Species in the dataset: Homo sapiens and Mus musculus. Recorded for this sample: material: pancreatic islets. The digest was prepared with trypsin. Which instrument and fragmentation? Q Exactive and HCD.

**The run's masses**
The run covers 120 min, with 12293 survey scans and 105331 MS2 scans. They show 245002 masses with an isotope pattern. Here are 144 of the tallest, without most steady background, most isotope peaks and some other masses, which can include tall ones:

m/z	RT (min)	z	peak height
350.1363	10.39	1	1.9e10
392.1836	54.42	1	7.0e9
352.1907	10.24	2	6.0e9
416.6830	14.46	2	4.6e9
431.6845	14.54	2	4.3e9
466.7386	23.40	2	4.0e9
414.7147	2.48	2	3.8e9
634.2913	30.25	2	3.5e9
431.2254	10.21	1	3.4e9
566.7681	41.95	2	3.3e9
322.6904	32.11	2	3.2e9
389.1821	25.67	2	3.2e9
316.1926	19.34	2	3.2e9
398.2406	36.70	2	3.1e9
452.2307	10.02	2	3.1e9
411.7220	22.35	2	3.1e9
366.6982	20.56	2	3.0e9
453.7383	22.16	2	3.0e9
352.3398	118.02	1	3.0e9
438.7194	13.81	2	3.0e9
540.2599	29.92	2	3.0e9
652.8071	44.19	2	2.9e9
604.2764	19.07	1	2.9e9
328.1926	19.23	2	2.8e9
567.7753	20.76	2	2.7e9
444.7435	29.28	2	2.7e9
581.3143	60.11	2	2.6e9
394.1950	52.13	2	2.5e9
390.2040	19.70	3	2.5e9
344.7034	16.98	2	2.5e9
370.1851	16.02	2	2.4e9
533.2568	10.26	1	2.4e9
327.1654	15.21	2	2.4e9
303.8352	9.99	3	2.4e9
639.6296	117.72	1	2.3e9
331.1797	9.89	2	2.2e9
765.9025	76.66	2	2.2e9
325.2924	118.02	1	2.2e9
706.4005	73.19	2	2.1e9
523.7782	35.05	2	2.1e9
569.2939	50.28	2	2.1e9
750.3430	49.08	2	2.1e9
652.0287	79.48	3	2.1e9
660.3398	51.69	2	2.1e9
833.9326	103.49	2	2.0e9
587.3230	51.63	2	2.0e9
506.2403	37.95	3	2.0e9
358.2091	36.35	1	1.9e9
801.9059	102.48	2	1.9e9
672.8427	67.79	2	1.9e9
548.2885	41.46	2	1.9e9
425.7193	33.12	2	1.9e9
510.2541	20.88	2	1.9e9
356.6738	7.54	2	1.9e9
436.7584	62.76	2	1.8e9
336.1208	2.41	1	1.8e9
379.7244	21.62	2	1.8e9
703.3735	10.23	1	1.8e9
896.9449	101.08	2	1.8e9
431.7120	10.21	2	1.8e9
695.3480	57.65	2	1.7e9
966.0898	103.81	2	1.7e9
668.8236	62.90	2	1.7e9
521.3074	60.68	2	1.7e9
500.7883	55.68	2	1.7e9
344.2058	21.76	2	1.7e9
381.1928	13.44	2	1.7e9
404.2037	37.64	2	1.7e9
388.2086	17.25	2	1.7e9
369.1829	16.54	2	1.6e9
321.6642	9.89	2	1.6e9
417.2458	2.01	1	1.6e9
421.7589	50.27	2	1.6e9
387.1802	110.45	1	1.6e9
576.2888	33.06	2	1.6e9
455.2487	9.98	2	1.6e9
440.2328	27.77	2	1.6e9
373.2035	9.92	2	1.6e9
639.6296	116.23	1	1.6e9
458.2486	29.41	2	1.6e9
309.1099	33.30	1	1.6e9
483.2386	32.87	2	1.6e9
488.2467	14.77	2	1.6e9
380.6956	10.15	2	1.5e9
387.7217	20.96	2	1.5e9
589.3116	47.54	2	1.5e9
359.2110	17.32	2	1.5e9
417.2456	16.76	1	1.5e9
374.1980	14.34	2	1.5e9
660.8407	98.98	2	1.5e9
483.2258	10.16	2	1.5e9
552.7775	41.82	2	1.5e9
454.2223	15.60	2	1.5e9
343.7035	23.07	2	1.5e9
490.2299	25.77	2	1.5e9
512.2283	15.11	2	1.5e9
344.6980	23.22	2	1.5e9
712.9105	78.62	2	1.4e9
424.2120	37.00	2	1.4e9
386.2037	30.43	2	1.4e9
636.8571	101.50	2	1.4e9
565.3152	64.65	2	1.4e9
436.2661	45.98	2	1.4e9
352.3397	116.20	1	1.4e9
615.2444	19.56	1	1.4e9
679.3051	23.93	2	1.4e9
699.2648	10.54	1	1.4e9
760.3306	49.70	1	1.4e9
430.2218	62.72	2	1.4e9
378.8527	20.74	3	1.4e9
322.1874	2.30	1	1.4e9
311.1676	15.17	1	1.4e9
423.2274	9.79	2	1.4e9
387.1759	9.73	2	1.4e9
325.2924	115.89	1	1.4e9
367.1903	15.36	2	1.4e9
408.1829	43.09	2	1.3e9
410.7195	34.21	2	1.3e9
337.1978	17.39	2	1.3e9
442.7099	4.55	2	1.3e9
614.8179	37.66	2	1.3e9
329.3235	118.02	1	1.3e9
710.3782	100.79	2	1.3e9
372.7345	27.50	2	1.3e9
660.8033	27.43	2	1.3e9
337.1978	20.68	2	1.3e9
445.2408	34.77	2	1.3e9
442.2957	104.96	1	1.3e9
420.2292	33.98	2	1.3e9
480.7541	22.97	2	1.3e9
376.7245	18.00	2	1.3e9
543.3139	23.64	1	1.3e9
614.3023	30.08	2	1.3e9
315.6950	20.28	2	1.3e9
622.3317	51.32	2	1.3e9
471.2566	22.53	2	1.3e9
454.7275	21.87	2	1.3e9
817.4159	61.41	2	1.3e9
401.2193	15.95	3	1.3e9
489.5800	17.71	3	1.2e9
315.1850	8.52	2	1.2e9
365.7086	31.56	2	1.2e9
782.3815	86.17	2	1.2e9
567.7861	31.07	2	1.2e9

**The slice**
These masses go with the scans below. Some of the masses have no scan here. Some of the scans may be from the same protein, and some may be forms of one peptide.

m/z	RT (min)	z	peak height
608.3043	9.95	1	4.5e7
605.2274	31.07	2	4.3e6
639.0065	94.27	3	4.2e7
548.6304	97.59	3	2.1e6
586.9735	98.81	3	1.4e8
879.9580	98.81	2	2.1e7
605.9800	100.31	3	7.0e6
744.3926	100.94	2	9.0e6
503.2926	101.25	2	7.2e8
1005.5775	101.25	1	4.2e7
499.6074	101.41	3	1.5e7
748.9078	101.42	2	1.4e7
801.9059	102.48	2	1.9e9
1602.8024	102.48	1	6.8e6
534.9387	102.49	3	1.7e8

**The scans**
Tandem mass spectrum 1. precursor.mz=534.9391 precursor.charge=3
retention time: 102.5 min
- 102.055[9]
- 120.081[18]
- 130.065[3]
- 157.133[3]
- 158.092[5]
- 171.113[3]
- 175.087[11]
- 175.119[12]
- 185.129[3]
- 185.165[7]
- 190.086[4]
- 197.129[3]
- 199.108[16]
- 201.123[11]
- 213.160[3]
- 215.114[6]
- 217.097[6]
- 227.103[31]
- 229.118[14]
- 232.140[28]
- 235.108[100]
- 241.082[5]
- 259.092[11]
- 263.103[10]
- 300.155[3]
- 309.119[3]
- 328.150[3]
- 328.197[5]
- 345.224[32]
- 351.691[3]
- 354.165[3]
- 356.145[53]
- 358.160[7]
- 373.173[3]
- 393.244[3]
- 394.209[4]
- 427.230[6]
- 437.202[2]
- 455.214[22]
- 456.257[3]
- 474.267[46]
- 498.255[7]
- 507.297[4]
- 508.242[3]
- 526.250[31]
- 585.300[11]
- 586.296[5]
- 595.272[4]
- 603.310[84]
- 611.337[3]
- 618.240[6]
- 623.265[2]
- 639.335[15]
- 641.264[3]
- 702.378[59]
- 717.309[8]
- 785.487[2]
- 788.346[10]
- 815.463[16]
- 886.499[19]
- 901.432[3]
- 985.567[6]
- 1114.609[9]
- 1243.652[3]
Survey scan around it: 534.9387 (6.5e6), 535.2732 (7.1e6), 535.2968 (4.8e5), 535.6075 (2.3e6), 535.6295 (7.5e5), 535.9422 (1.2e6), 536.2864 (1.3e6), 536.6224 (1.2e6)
Marked peaks:
| m/z | ion |
|---|---|
| 102.06 | E immonium |
| 120.08 | F immonium |
| 157.13 | int(AI-CO) |
| 158.09 | y1-NH3 |
| 171.11 | int(VA) |
| 175.12 | y1 |
| 185.13 | int(AI) |
| 185.17 | int(IV-CO) |
| 199.11 | int(PE-CO) |
| 201.12 | int(EV-CO) |
| 213.16 | int(IV) |
| 215.11 | y2-NH3 |
| 227.10 | int(PE) |
| 229.12 | int(EV) |
| 232.14 | y2 |
| 235.11 | a2 |
| 241.08 | int(EE-H2O) |
| 259.09 | int(EE) |
| 263.10 | b2 |
| 300.16 | int(EVA) |
| 328.20 | y3-NH3 |
| 345.22 | y3 |
| 351.69 | y6^2+ |
| 356.15 | int(PEE) |
| 358.16 | int(EEV) |
| 455.21 | int(PEEV) |
| 456.26 | y4-H2O |
| 474.27 | y4 |
| 526.25 | int(PEEVA) |
| 585.30 | y5-H2O |
| 603.31 | y5 |
| 618.24 | b5 |
| 639.34 | int(PEEVAI) |
| 702.38 | y6 |
| 717.31 | b6 |
| 788.35 | b7 |
| 815.46 | y7 |
| 886.50 | y8 |
| 901.43 | b8 |
| 985.57 | y9 |
| 1114.61 | y10 |
| 1243.65 | y11 |
Best match: DFPEEVAIVEELGR, confident, 99%
Protein: Pro-glucagon (GCG, P01275)

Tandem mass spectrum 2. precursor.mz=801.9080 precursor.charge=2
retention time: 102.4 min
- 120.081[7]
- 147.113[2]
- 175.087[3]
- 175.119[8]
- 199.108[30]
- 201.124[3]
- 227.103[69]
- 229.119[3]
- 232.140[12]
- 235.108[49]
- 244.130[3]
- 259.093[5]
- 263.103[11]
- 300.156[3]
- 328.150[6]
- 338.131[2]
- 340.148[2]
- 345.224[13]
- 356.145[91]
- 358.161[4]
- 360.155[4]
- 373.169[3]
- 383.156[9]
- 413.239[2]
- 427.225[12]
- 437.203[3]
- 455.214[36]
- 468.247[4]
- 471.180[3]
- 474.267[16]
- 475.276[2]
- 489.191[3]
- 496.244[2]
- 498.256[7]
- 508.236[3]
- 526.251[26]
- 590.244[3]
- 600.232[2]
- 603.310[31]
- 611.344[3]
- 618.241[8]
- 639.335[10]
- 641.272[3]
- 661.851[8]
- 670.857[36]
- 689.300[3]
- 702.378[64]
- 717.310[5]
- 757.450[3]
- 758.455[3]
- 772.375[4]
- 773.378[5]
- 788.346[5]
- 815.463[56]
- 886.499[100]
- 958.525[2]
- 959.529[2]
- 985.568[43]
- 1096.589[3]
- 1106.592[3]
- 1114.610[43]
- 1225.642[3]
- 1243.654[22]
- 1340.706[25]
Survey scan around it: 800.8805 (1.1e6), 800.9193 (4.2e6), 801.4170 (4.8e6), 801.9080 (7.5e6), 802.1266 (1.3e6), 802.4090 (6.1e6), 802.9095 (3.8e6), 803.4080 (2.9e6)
Same neutral mass as scan 1, at another charge and at about the same time. Recurring here: scan 1's y4, y5, y6, y7, y8, y9, y10 and y11.
Marked peaks:
| m/z | ion |
|---|---|
| 120.08 | F immonium |
| 175.12 | y1 |
| 199.11 | int(PE-CO) |
| 201.12 | int(EV-CO) |
| 227.10 | int(PE) |
| 229.12 | int(EV) |
| 232.14 | y2 |
| 235.11 | a2 |
| 259.09 | int(EE) |
| 263.10 | b2 |
| 300.16 | int(EVA) |
| 340.15 | int(EEV-H2O) |
| 345.22 | y3 |
| 356.15 | int(PEE) |
| 358.16 | int(EEV) |
| 360.16 | b3 |
| 413.24 | int(EVAI) |
| 455.21 | int(PEEV) |
| 474.27 | y4 |
| 526.25 | int(PEEVA) |
| 590.24 | a5 |
| 600.23 | b5-H2O |
| 603.31 | y5 |
| 618.24 | b5 |
| 639.34 | int(PEEVAI) |
| 661.85 | y12-H2O^2+ |
| 670.86 | y12^2+ |
| 702.38 | y6 |
| 717.31 | b6 |
| 788.35 | b7 |
| 815.46 | y7 |
| 886.50 | y8 |
| 985.57 | y9 |
| 1114.61 | y10 |
| 1225.64 | y11-H2O |
| 1243.65 | y11 |
| 1340.71 | y12 |
Best match: DFPEEVAIVEELGR, confident, 99%
Protein: Pro-glucagon (GCG, P01275)

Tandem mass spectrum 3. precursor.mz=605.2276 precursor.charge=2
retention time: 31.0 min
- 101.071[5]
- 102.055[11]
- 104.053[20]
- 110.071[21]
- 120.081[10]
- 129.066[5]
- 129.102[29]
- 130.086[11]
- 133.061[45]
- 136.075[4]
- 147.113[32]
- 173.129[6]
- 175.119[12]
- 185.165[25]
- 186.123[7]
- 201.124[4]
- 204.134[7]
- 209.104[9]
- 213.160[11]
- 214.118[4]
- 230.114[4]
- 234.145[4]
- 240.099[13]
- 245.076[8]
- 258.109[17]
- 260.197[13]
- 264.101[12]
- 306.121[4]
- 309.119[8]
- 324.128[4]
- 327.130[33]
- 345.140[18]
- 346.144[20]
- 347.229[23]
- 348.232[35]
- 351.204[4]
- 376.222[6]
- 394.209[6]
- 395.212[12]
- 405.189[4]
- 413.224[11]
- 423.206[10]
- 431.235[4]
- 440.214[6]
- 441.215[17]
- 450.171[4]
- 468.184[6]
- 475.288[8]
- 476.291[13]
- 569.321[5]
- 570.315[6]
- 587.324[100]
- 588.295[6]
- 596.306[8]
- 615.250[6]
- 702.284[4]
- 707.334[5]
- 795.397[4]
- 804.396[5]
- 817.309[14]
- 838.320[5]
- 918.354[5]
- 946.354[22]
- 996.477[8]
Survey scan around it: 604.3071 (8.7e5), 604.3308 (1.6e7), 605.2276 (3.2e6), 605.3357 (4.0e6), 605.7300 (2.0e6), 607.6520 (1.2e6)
Marked peaks:
| m/z | ion |
|---|---|
| 102.06 | E immonium |
| 104.05 | M immonium |
| 110.07 | H immonium |
| 120.08 | F immonium |
| 133.06 | y1 |
| 209.10 | b2 |
| 264.10 | y2 |
| 306.12 | b3-H2O |
| 324.13 | b3 |
| 450.17 | b5-H2O |
| 468.18 | b5 |
| 615.25 | b6 |
| 702.28 | b7 |
| 817.31 | b8 |
| 918.35 | a9 |
| 946.35 | b9 |
Best match: HADGSFSDEMN, confident, 99%
Protein: Pro-glucagon (GCG, P01275)

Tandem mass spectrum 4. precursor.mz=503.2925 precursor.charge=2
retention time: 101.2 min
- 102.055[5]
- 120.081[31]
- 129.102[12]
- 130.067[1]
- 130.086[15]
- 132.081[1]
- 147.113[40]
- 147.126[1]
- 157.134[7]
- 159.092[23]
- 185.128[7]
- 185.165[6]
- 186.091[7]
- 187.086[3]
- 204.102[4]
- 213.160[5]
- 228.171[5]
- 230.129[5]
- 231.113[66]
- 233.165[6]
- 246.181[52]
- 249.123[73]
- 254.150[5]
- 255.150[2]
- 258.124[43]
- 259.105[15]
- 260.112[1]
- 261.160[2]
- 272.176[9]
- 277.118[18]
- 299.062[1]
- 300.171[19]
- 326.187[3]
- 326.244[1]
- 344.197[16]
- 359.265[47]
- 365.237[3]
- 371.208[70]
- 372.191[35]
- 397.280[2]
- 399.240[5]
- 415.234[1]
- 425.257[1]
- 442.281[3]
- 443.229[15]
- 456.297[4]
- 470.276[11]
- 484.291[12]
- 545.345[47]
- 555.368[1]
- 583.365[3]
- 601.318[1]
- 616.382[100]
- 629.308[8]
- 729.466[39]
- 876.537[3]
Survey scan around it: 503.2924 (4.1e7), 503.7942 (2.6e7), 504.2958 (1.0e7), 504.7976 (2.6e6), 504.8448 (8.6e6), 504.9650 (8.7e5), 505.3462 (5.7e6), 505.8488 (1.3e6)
Marked peaks:
| m/z | ion |
|---|---|
| 102.06 | a1 |
| 120.08 | F immonium |
| 129.10 | y1-H2O |
| 130.09 | y1-NH3 |
| 147.11 | y1 |
| 157.13 | int(IA-CO) |
| 159.09 | W immonium |
| 185.13 | int(IA) |
| 185.17 | int(LV-CO) |
| 213.16 | int(LV) |
| 228.17 | y2-H2O |
| 230.13 | int(AW-CO) |
| 233.17 | int(FI-CO) |
| 246.18 | y2 |
| 249.12 | a2 |
| 258.12 | int(AW) |
| 259.11 | b2-H2O |
| 261.16 | int(FI) |
| 272.18 | int(WL-CO) |
| 277.12 | b2 |
| 300.17 | int(WL) |
| 359.27 | y3 |
| 365.24 | y6^2+ |
| 371.21 | int(IAW) |
| 372.19 | b3-H2O |
| 399.24 | int(WLV) |
| 443.23 | b4-H2O |
| 470.28 | int(AWLV) |
| 484.29 | int(IAWL) |
| 545.35 | y4 |
| 616.38 | y5 |
| 629.31 | b5-H2O |
| 729.47 | y6 |
| 876.54 | y7 |
Best match: EFIAWLVK, confident, 99%
Protein: Pro-glucagon (GCG, P01275)

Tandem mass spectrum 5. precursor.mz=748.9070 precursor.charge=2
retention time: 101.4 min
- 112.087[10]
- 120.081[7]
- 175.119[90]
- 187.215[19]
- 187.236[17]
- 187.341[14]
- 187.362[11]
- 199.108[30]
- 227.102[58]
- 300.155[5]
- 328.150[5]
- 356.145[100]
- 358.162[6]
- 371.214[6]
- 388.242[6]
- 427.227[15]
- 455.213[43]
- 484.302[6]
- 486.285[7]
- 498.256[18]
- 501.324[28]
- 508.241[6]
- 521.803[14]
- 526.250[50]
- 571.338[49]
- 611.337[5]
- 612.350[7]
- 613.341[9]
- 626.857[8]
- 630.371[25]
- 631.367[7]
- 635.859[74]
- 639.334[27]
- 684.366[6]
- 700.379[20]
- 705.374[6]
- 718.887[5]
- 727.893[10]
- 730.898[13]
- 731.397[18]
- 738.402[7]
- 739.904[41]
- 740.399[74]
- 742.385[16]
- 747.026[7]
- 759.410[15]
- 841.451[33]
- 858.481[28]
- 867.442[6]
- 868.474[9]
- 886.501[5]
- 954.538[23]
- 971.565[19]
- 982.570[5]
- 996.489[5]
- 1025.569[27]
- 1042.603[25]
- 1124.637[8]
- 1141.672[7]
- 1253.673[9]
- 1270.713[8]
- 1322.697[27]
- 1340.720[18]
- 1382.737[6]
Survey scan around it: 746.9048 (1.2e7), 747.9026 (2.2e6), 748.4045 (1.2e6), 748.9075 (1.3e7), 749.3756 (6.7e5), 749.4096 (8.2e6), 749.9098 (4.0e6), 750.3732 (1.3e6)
Marked peaks:
| m/z | ion |
|---|---|
| 112.09 | R-NH3 immonium |
| 175.12 | y1 |
| 199.11 | a2 |
| 227.10 | b2 |
| 300.16 | int(EVA) |
| 328.15 | a3 |
| 356.15 | b3 |
| 358.16 | int(EEV) |
| 371.21 | y3-NH3 |
| 388.24 | y3 |
| 455.21 | b4 |
| 484.30 | y4-NH3 |
| 486.29 | y8^2+ |
| 498.26 | a5 |
| 501.32 | y4 |
| 508.24 | b5-H2O |
| 521.80 | y9^2+ |
| 526.25 | b5 |
| 571.34 | y10^2+ |
| 611.34 | a6 |
| 613.34 | y5-NH3 |
| 626.86 | y11-H2O^2+ |
| 630.37 | y5 |
| 635.86 | y11^2+ |
| 639.33 | b6 |
| 700.38 | y12^2+ |
| 738.40 | b7 |
| 739.90 | precursor-H2O^2+ |
| 740.40 | precursor-NH3^2+ |
| 742.39 | y6-NH3 |
| 759.41 | y6 |
| 841.45 | y7-NH3 |
| 858.48 | y7 |
| 867.44 | b8 |
| 954.54 | y8-NH3 |
| 971.57 | y8 |
| 996.49 | b9 |
| 1025.57 | y9-NH3 |
| 1042.60 | y9 |
| 1124.64 | y10-NH3 |
| 1141.67 | y10 |
| 1253.67 | y11-NH3 |
| 1270.71 | y11 |
| 1322.70 | b12 |
| 1382.74 | y12-NH3 |
Best match: PEEVAIVEELGRR, confident, 99%
Protein: Pro-glucagon (GCG, P01275)

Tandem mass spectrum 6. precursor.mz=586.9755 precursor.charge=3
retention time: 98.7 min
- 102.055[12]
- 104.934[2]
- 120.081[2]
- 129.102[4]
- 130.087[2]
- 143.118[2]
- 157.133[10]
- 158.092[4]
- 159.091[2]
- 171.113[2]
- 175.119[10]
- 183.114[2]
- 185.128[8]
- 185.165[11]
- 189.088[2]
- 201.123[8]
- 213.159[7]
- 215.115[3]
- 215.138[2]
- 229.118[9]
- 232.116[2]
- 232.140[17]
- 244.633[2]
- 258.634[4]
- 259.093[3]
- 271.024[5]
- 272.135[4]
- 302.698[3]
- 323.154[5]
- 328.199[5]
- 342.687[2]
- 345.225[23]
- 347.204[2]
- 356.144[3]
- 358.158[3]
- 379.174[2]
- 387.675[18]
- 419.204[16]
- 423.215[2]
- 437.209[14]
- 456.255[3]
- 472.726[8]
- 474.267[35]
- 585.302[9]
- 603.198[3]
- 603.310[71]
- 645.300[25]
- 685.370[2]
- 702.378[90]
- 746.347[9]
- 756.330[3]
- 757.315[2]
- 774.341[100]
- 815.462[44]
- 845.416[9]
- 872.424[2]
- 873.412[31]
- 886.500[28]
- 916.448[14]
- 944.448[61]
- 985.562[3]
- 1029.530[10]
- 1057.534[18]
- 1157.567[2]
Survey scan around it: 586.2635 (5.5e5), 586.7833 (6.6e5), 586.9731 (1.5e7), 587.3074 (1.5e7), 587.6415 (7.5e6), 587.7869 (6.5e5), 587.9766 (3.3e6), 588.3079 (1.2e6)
Compared with scan 2, the neutral mass is about 156.10 Da heavier. Recurring here: that scan's y2, y3, y4, y5, y6, y7, y8 and y9. Shifted by that mass: that scan's b2 to 419.20 (b3 here), b5 to 774.34 (b6 here), b6 to 873.41 (b7 here), b7 to 944.45 (b8 here).
Marked peaks:
| m/z | ion |
|---|---|
| 102.06 | E immonium |
| 120.08 | F immonium |
| 143.12 | int(VA-CO) |
| 157.13 | int(AI-CO) |
| 158.09 | y1-NH3 |
| 171.11 | int(VA) |
| 175.12 | y1 |
| 185.13 | int(AI) |
| 185.17 | int(IV-CO) |
| 201.12 | int(EV-CO) |
| 213.16 | int(IV) |
| 215.12 | y2-NH3 |
| 229.12 | int(EV) |
| 232.14 | y2 |
| 258.63 | b4^2+ |
| 259.09 | int(EE) |
| 272.14 | b2 |
| 323.15 | b5^2+ |
| 328.20 | y3-NH3 |
| 342.69 | y6-H2O^2+ |
| 345.23 | y3 |
| 356.14 | int(PEE) |
| 358.16 | int(EEV) |
| 387.68 | b6^2+ |
| 419.20 | b3 |
| 437.21 | b7^2+ |
| 456.26 | y4-H2O |
| 472.73 | b8^2+ |
| 474.27 | y4 |
| 585.30 | y5-H2O |
| 603.31 | y5 |
| 645.30 | b5 |
| 702.38 | y6 |
| 746.35 | a6 |
| 756.33 | b6-H2O |
| 757.32 | b6-NH3 |
| 774.34 | b6 |
| 815.46 | y7 |
| 845.42 | a7 |
| 873.41 | b7 |
| 886.50 | y8 |
| 916.45 | a8 |
| 944.45 | b8 |
| 985.56 | y9 |
| 1029.53 | a9 |
| 1057.53 | b9 |
Best match: RDFPEEVAIVEELGR, confident, 99%
Protein: Pro-glucagon (GCG, P01275)

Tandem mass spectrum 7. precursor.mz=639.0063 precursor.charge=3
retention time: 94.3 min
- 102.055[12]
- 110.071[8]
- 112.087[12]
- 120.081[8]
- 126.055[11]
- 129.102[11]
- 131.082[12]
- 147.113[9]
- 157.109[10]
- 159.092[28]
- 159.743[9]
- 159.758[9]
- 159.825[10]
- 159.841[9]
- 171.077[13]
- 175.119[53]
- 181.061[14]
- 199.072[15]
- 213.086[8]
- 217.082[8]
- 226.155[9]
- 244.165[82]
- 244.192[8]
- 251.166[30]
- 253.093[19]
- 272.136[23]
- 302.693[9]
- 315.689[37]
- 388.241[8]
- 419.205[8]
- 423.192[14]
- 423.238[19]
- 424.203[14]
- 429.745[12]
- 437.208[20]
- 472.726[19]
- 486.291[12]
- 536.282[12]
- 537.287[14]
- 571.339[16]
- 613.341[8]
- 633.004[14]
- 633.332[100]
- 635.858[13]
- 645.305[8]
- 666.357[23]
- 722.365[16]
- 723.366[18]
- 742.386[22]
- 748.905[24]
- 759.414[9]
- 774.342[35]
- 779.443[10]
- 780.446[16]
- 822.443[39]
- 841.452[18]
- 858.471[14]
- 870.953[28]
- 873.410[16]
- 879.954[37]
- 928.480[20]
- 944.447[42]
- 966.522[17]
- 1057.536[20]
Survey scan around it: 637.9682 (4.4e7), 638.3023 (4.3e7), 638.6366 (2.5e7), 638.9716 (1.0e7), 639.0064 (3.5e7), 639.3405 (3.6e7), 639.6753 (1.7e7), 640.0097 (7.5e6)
Compared with scan 6, the neutral mass is about 156.09 Da heavier. Shared peaks include scan 6's b5, b6, b7, b7^2+, b8, b8^2+, b9 and y1. Shifted by that mass: scan 6's y2 to 388.24 (y3 here), y5 to 759.41 (y6 here), y6 to 858.47 (y7 here).
Marked peaks:
| m/z | ion |
|---|---|
| 102.06 | E immonium |
| 112.09 | R-NH3 immonium |
| 120.08 | F immonium |
| 157.11 | y1-H2O |
| 175.12 | y1 |
| 251.17 | y4^2+ |
| 272.14 | b2 |
| 315.69 | y5^2+ |
| 388.24 | y3 |
| 419.21 | b3 |
| 429.75 | y7^2+ |
| 437.21 | b7^2+ |
| 472.73 | b8^2+ |
| 486.29 | y8^2+ |
| 571.34 | y10^2+ |
| 613.34 | y5-NH3 |
| 633.00 | precursor-H2O^3+ |
| 633.33 | precursor-NH3^3+ |
| 635.86 | y11^2+ |
| 645.31 | b5 |
| 742.39 | y6-NH3 |
| 748.91 | y13^2+ |
| 759.41 | y6 |
| 774.34 | b6 |
| 822.44 | y14^2+ |
| 841.45 | y7-NH3 |
| 858.47 | y7 |
| 870.95 | b15^2+ |
| 873.41 | b7 |
| 879.95 | y15^2+ |
| 944.45 | b8 |
| 1057.54 | b9 |
Best match: RDFPEEVAIVEELGRR, confident, 99%
Protein: Pro-glucagon (GCG, P01275)

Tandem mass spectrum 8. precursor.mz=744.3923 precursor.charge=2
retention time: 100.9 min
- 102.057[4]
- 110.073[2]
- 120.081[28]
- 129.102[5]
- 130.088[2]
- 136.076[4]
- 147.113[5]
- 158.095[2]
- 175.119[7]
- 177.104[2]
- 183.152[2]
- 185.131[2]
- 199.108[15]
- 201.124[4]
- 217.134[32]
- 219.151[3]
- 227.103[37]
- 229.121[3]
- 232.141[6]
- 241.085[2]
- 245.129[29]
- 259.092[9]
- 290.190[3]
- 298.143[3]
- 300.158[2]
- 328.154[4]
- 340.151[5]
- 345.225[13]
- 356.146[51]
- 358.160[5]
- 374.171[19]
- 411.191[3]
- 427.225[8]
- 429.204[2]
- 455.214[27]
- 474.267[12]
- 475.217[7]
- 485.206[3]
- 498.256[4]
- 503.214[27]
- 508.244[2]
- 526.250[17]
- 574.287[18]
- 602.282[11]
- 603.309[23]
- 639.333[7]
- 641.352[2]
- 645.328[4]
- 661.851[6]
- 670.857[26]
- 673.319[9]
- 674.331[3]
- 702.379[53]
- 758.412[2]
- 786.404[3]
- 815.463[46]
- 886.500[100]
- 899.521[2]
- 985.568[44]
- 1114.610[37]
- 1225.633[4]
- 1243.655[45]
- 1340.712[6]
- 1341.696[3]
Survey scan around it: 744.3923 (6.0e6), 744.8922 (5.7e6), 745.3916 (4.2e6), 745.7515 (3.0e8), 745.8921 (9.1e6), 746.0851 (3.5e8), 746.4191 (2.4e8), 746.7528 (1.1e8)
Relative to scan 1, the neutral mass is about 115.03 Da lighter. Shared peaks include scan 1's y4, y5, y6, y7, y8, y9, y10 and y11. Shifted by that mass: scan 1's b5 to 503.21 (b4 here), b6 to 602.28 (b5 here), b7 to 673.32 (b6 here), b8 to 786.40 (b7 here).
Marked peaks:
| m/z | ion |
|---|---|
| 120.08 | F immonium |
| 158.10 | y1-NH3 |
| 175.12 | y1 |
| 199.11 | int(PE-CO) |
| 217.13 | a2 |
| 227.10 | int(PE) |
| 232.14 | y2 |
| 245.13 | b2 |
| 259.09 | int(EE) |
| 300.16 | int(EVA) |
| 340.15 | int(EEV-H2O) |
| 345.23 | y3 |
| 356.15 | int(PEE) |
| 358.16 | int(EEV) |
| 374.17 | b3 |
| 455.21 | int(PEEV) |
| 474.27 | y4 |
| 475.22 | a4 |
| 485.21 | b4-H2O |
| 503.21 | b4 |
| 526.25 | int(PEEVA) |
| 574.29 | a5 |
| 602.28 | b5 |
| 603.31 | y5 |
| 639.33 | int(PEEVAI) |
| 645.33 | a6 |
| 661.85 | y12-H2O^2+ |
| 670.86 | y12^2+ |
| 673.32 | b6 |
| 702.38 | y6 |
| 758.41 | a7 |
| 786.40 | b7 |
| 815.46 | y7 |
| 886.50 | y8 |
| 985.57 | y9 |
| 1114.61 | y10 |
| 1225.63 | y11-H2O |
| 1243.66 | y11 |
| 1340.71 | y12 |
Best match: FPEEVAIVEELGR, confident, 99%
Protein: Pro-glucagon (GCG, P01275)

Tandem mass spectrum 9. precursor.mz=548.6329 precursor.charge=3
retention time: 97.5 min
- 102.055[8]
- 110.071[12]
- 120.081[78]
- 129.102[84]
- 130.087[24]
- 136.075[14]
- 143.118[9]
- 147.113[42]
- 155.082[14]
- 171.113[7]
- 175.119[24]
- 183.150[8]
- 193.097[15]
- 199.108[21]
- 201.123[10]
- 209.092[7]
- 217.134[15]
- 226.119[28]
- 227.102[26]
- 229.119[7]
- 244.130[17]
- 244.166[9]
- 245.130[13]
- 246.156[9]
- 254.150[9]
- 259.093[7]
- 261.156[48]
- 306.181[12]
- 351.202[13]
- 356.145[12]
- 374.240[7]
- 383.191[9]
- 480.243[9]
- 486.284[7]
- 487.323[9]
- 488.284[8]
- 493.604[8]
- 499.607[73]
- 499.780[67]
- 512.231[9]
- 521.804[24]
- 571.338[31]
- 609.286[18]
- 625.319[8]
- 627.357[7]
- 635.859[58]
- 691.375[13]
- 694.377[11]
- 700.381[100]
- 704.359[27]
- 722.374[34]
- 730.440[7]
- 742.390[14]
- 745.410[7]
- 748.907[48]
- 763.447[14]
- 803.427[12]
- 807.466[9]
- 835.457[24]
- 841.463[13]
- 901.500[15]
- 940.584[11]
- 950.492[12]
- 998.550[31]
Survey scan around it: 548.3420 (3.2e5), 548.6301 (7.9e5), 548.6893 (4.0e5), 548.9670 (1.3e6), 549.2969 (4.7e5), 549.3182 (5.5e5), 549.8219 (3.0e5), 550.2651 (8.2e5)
Relative to scan 5, the neutral mass is about 147.08 Da heavier. The peaks in common include that scan's y1, y8^2+, y9^2+, y10^2+, y11^2+ and y12^2+.
Marked peaks:
| m/z | ion |
|---|---|
| 102.06 | E immonium |
| 120.08 | F immonium |
| 175.12 | y1 |
| 217.13 | a2 |
| 245.13 | b2 |
| 356.15 | int(PEE) |
| 486.28 | y8^2+ |
| 499.61 | y13^3+ |
| 521.80 | y9^2+ |
| 571.34 | y10^2+ |
| 635.86 | y11^2+ |
| 691.38 | y12-H2O^2+ |
| 700.38 | y12^2+ |
| 742.39 | y6-NH3 |
| 748.91 | y13^2+ |
Best match: FPEEVAIVEELGRR, confident, 99%
Protein: Pro-glucagon (GCG, P01275)

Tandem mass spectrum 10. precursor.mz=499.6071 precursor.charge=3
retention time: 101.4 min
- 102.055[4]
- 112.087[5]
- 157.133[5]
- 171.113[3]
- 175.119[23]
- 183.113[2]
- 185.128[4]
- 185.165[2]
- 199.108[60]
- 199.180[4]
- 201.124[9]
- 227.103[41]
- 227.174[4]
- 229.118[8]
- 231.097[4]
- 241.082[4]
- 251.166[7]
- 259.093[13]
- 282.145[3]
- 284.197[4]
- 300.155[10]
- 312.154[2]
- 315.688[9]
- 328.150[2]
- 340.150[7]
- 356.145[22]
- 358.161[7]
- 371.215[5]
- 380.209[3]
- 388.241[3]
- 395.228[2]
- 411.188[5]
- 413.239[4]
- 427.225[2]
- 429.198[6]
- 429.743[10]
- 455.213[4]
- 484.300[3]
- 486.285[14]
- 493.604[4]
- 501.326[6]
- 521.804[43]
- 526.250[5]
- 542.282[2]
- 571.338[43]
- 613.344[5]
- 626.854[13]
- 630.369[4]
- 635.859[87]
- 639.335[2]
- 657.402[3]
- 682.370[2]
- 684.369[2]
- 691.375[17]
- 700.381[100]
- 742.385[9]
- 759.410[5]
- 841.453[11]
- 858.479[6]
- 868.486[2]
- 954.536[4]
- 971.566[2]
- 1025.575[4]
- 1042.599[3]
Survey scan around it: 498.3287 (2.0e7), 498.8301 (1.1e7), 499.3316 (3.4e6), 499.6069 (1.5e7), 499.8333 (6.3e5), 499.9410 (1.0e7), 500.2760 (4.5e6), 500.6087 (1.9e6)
The same neutral mass as scan 5, at another charge and at about the same time. The peaks in common include that scan's y7, y8, y8^2+, y9, y9^2+, y10^2+, y11^2+ and y12^2+.
Marked peaks:
| m/z | ion |
|---|---|
| 102.06 | E immonium |
| 112.09 | R-NH3 immonium |
| 157.13 | int(AI-CO) |
| 171.11 | int(VA) |
| 175.12 | y1 |
| 185.13 | int(AI) |
| 199.11 | a2 |
| 201.12 | int(EV-CO) |
| 227.10 | b2 |
| 229.12 | int(EV) |
| 231.10 | int(EE-CO) |
| 241.08 | int(EE-H2O) |
| 251.17 | y4^2+ |
| 259.09 | int(EE) |
| 282.15 | int(EVA-H2O) |
| 284.20 | int(VAI) |
| 300.16 | int(EVA) |
| 315.69 | y5^2+ |
| 328.15 | a3 |
| 340.15 | int(EEV-H2O) |
| 356.15 | b3 |
| 358.16 | int(EEV) |
| 371.22 | y3-NH3 |
| 380.21 | y6^2+ |
| 388.24 | y3 |
| 413.24 | int(EVAI) |
| 429.20 | int(EEVA) |
| 429.74 | y7^2+ |
| 455.21 | b4 |
| 484.30 | y4-NH3 |
| 486.29 | y8^2+ |
| 493.60 | precursor-H2O^3+ |
| 501.33 | y4 |
| 521.80 | y9^2+ |
| 526.25 | b5 |
| 571.34 | y10^2+ |
| 613.34 | y5-NH3 |
| 626.85 | y11-H2O^2+ |
| 630.37 | y5 |
| 635.86 | y11^2+ |
| 639.34 | b6 |
| 691.38 | y12-H2O^2+ |
| 700.38 | y12^2+ |
| 742.39 | y6-NH3 |
| 759.41 | y6 |
| 841.45 | y7-NH3 |
| 858.48 | y7 |
| 954.54 | y8-NH3 |
| 971.57 | y8 |
| 1025.58 | y9-NH3 |
| 1042.60 | y9 |
Best match: PEEVAIVEELGRR, confident, 99%
Protein: Pro-glucagon (GCG, P01275)

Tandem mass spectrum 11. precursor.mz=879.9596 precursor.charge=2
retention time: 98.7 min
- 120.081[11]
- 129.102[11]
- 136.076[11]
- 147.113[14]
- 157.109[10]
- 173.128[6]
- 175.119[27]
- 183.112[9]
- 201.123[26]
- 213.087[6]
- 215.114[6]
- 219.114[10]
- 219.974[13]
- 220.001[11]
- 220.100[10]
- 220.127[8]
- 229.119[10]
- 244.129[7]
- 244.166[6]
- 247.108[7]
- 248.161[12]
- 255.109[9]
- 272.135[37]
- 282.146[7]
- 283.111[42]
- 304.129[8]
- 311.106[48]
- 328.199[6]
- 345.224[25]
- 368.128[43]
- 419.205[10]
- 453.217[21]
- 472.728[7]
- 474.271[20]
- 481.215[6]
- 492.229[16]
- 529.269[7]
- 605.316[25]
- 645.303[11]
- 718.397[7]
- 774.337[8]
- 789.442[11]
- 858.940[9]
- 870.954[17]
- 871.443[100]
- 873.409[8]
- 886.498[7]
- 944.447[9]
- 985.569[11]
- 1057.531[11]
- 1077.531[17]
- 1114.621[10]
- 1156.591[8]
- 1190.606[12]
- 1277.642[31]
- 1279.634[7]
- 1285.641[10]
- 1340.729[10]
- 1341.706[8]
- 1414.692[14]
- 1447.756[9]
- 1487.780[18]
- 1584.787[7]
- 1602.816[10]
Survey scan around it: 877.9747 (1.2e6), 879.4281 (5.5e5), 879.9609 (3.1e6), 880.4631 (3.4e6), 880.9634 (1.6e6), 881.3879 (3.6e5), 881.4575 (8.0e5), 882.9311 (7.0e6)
The same neutral mass as scan 6, in a different charge state and at about the same time. Recurring here: scan 6's b8, b8^2+, b9, y1, y3, y4, y8 and y9.
Marked peaks:
| m/z | ion |
|---|---|
| 120.08 | F immonium |
| 157.11 | y1-H2O |
| 175.12 | y1 |
| 201.12 | int(EV-CO) |
| 215.11 | y2-NH3 |
| 229.12 | int(EV) |
| 255.11 | b2-NH3 |
| 272.14 | b2 |
| 328.20 | y3-NH3 |
| 345.22 | y3 |
| 419.21 | b3 |
| 472.73 | b8^2+ |
| 474.27 | y4 |
| 529.27 | b9^2+ |
| 645.30 | b5 |
| 774.34 | b6 |
| 870.95 | precursor-H2O^2+ |
| 871.44 | precursor-NH3^2+ |
| 873.41 | b7 |
| 886.50 | y8 |
| 944.45 | b8 |
| 985.57 | y9 |
| 1057.53 | b9 |
| 1114.62 | y10 |
| 1156.59 | b10 |
| 1285.64 | b11 |
| 1414.69 | b12 |
| 1487.78 | y13 |
| 1584.79 | b14 |
| 1602.82 | y14 |
Best match: RDFPEEVAIVEELGR, confident, 99%
Protein: Pro-glucagon (GCG, P01275)

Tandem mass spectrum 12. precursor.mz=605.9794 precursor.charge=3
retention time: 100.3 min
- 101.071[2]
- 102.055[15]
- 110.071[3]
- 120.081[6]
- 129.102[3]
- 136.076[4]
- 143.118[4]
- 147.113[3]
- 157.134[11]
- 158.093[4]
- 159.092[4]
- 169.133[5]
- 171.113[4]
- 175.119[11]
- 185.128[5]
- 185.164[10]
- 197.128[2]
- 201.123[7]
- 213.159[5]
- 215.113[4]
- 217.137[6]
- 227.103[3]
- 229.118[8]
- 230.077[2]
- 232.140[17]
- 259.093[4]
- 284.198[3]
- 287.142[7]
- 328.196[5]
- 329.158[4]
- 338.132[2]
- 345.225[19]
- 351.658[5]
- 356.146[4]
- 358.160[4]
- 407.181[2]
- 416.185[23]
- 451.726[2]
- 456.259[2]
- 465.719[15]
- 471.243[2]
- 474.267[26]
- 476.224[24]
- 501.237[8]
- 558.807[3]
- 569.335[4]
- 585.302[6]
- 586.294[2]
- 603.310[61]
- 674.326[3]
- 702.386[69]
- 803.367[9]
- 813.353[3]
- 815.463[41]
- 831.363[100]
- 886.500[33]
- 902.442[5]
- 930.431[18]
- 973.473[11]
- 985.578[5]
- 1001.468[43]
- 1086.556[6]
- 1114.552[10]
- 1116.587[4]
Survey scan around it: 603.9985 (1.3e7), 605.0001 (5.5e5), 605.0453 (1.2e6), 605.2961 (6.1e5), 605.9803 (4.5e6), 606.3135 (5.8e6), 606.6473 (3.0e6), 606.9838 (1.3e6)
Relative to scan 6, this peptide measures about 57.01 Da heavier. Recurring here: scan 6's y1, y2, y3, y4, y5, y7 and y8. Shifted by that mass, divided by the ion's charge: that scan's b3 to 476.22, b4^2+ to 287.14, b6 to 831.36, b6^2+ to 416.19, b7 to 930.43.
Marked peaks:
| m/z | ion |
|---|---|
| 102.06 | E immonium |
| 120.08 | F immonium |
| 143.12 | int(VA-CO) |
| 157.13 | int(AI-CO) |
| 158.09 | y1-NH3 |
| 171.11 | int(VA) |
| 175.12 | y1 |
| 185.13 | int(AI) |
| 185.16 | int(IV-CO) |
| 201.12 | int(EV-CO) |
| 213.16 | int(IV) |
| 215.11 | y2-NH3 |
| 227.10 | int(PE) |
| 229.12 | int(EV) |
| 232.14 | y2 |
| 259.09 | int(EE) |
| 284.20 | int(VAI) |
| 287.14 | b4^2+ |
| 328.20 | y3-NH3 |
| 329.16 | b2 |
| 338.13 | int(PEE-H2O) |
| 345.23 | y3 |
| 356.15 | int(PEE) |
| 358.16 | int(EEV) |
| 407.18 | b6-H2O^2+ |
| 416.19 | b6^2+ |
| 456.26 | y4-H2O |
| 465.72 | b7^2+ |
| 471.24 | int(IVEE) |
| 474.27 | y4 |
| 476.22 | b3 |
| 501.24 | b8^2+ |
| 585.30 | y5-H2O |
| 603.31 | y5 |
| 803.37 | a6 |
| 813.35 | b6-H2O |
| 815.46 | y7 |
| 831.36 | b6 |
| 886.50 | y8 |
| 902.44 | a7 |
| 930.43 | b7 |
| 973.47 | a8 |
| 1001.47 | b8 |
| 1086.56 | a9 |
| 1114.55 | b9 |
Best match: (cam)-RDFPEEVAIVEELGR, likely, 70%
Protein: Pro-glucagon (GCG, P01275), if the peptide is right

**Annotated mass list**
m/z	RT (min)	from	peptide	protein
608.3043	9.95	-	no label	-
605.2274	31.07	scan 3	HADGSFSDEMN	GCG
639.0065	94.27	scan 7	RDFPEEVAIVEELGRR	GCG
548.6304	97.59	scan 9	FPEEVAIVEELGRR	GCG
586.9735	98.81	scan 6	RDFPEEVAIVEELGR	GCG
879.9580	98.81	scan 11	RDFPEEVAIVEELGR	GCG
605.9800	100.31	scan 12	(cam)-RDFPEEVAIVEELGR (uncertain)	GCG, if the peptide is right
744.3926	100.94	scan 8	FPEEVAIVEELGR	GCG
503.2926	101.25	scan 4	EFIAWLVK	GCG
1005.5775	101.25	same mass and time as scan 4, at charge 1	EFIAWLVK	GCG
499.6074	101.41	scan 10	PEEVAIVEELGRR	GCG
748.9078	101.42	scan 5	PEEVAIVEELGRR	GCG
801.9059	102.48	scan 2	DFPEEVAIVEELGR	GCG
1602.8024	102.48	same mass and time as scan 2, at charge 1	DFPEEVAIVEELGR	GCG
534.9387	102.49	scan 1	DFPEEVAIVEELGR	GCG

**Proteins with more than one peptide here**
- Scans 1, 2, 3, 4, 5, 6, 7, 8, 9, 10 and 11: 8 peptides of Pro-glucagon (GCG, P01275). These scans cover residues 118-125 and 130-156 of its 180 residues. Scan 12 may belong here too.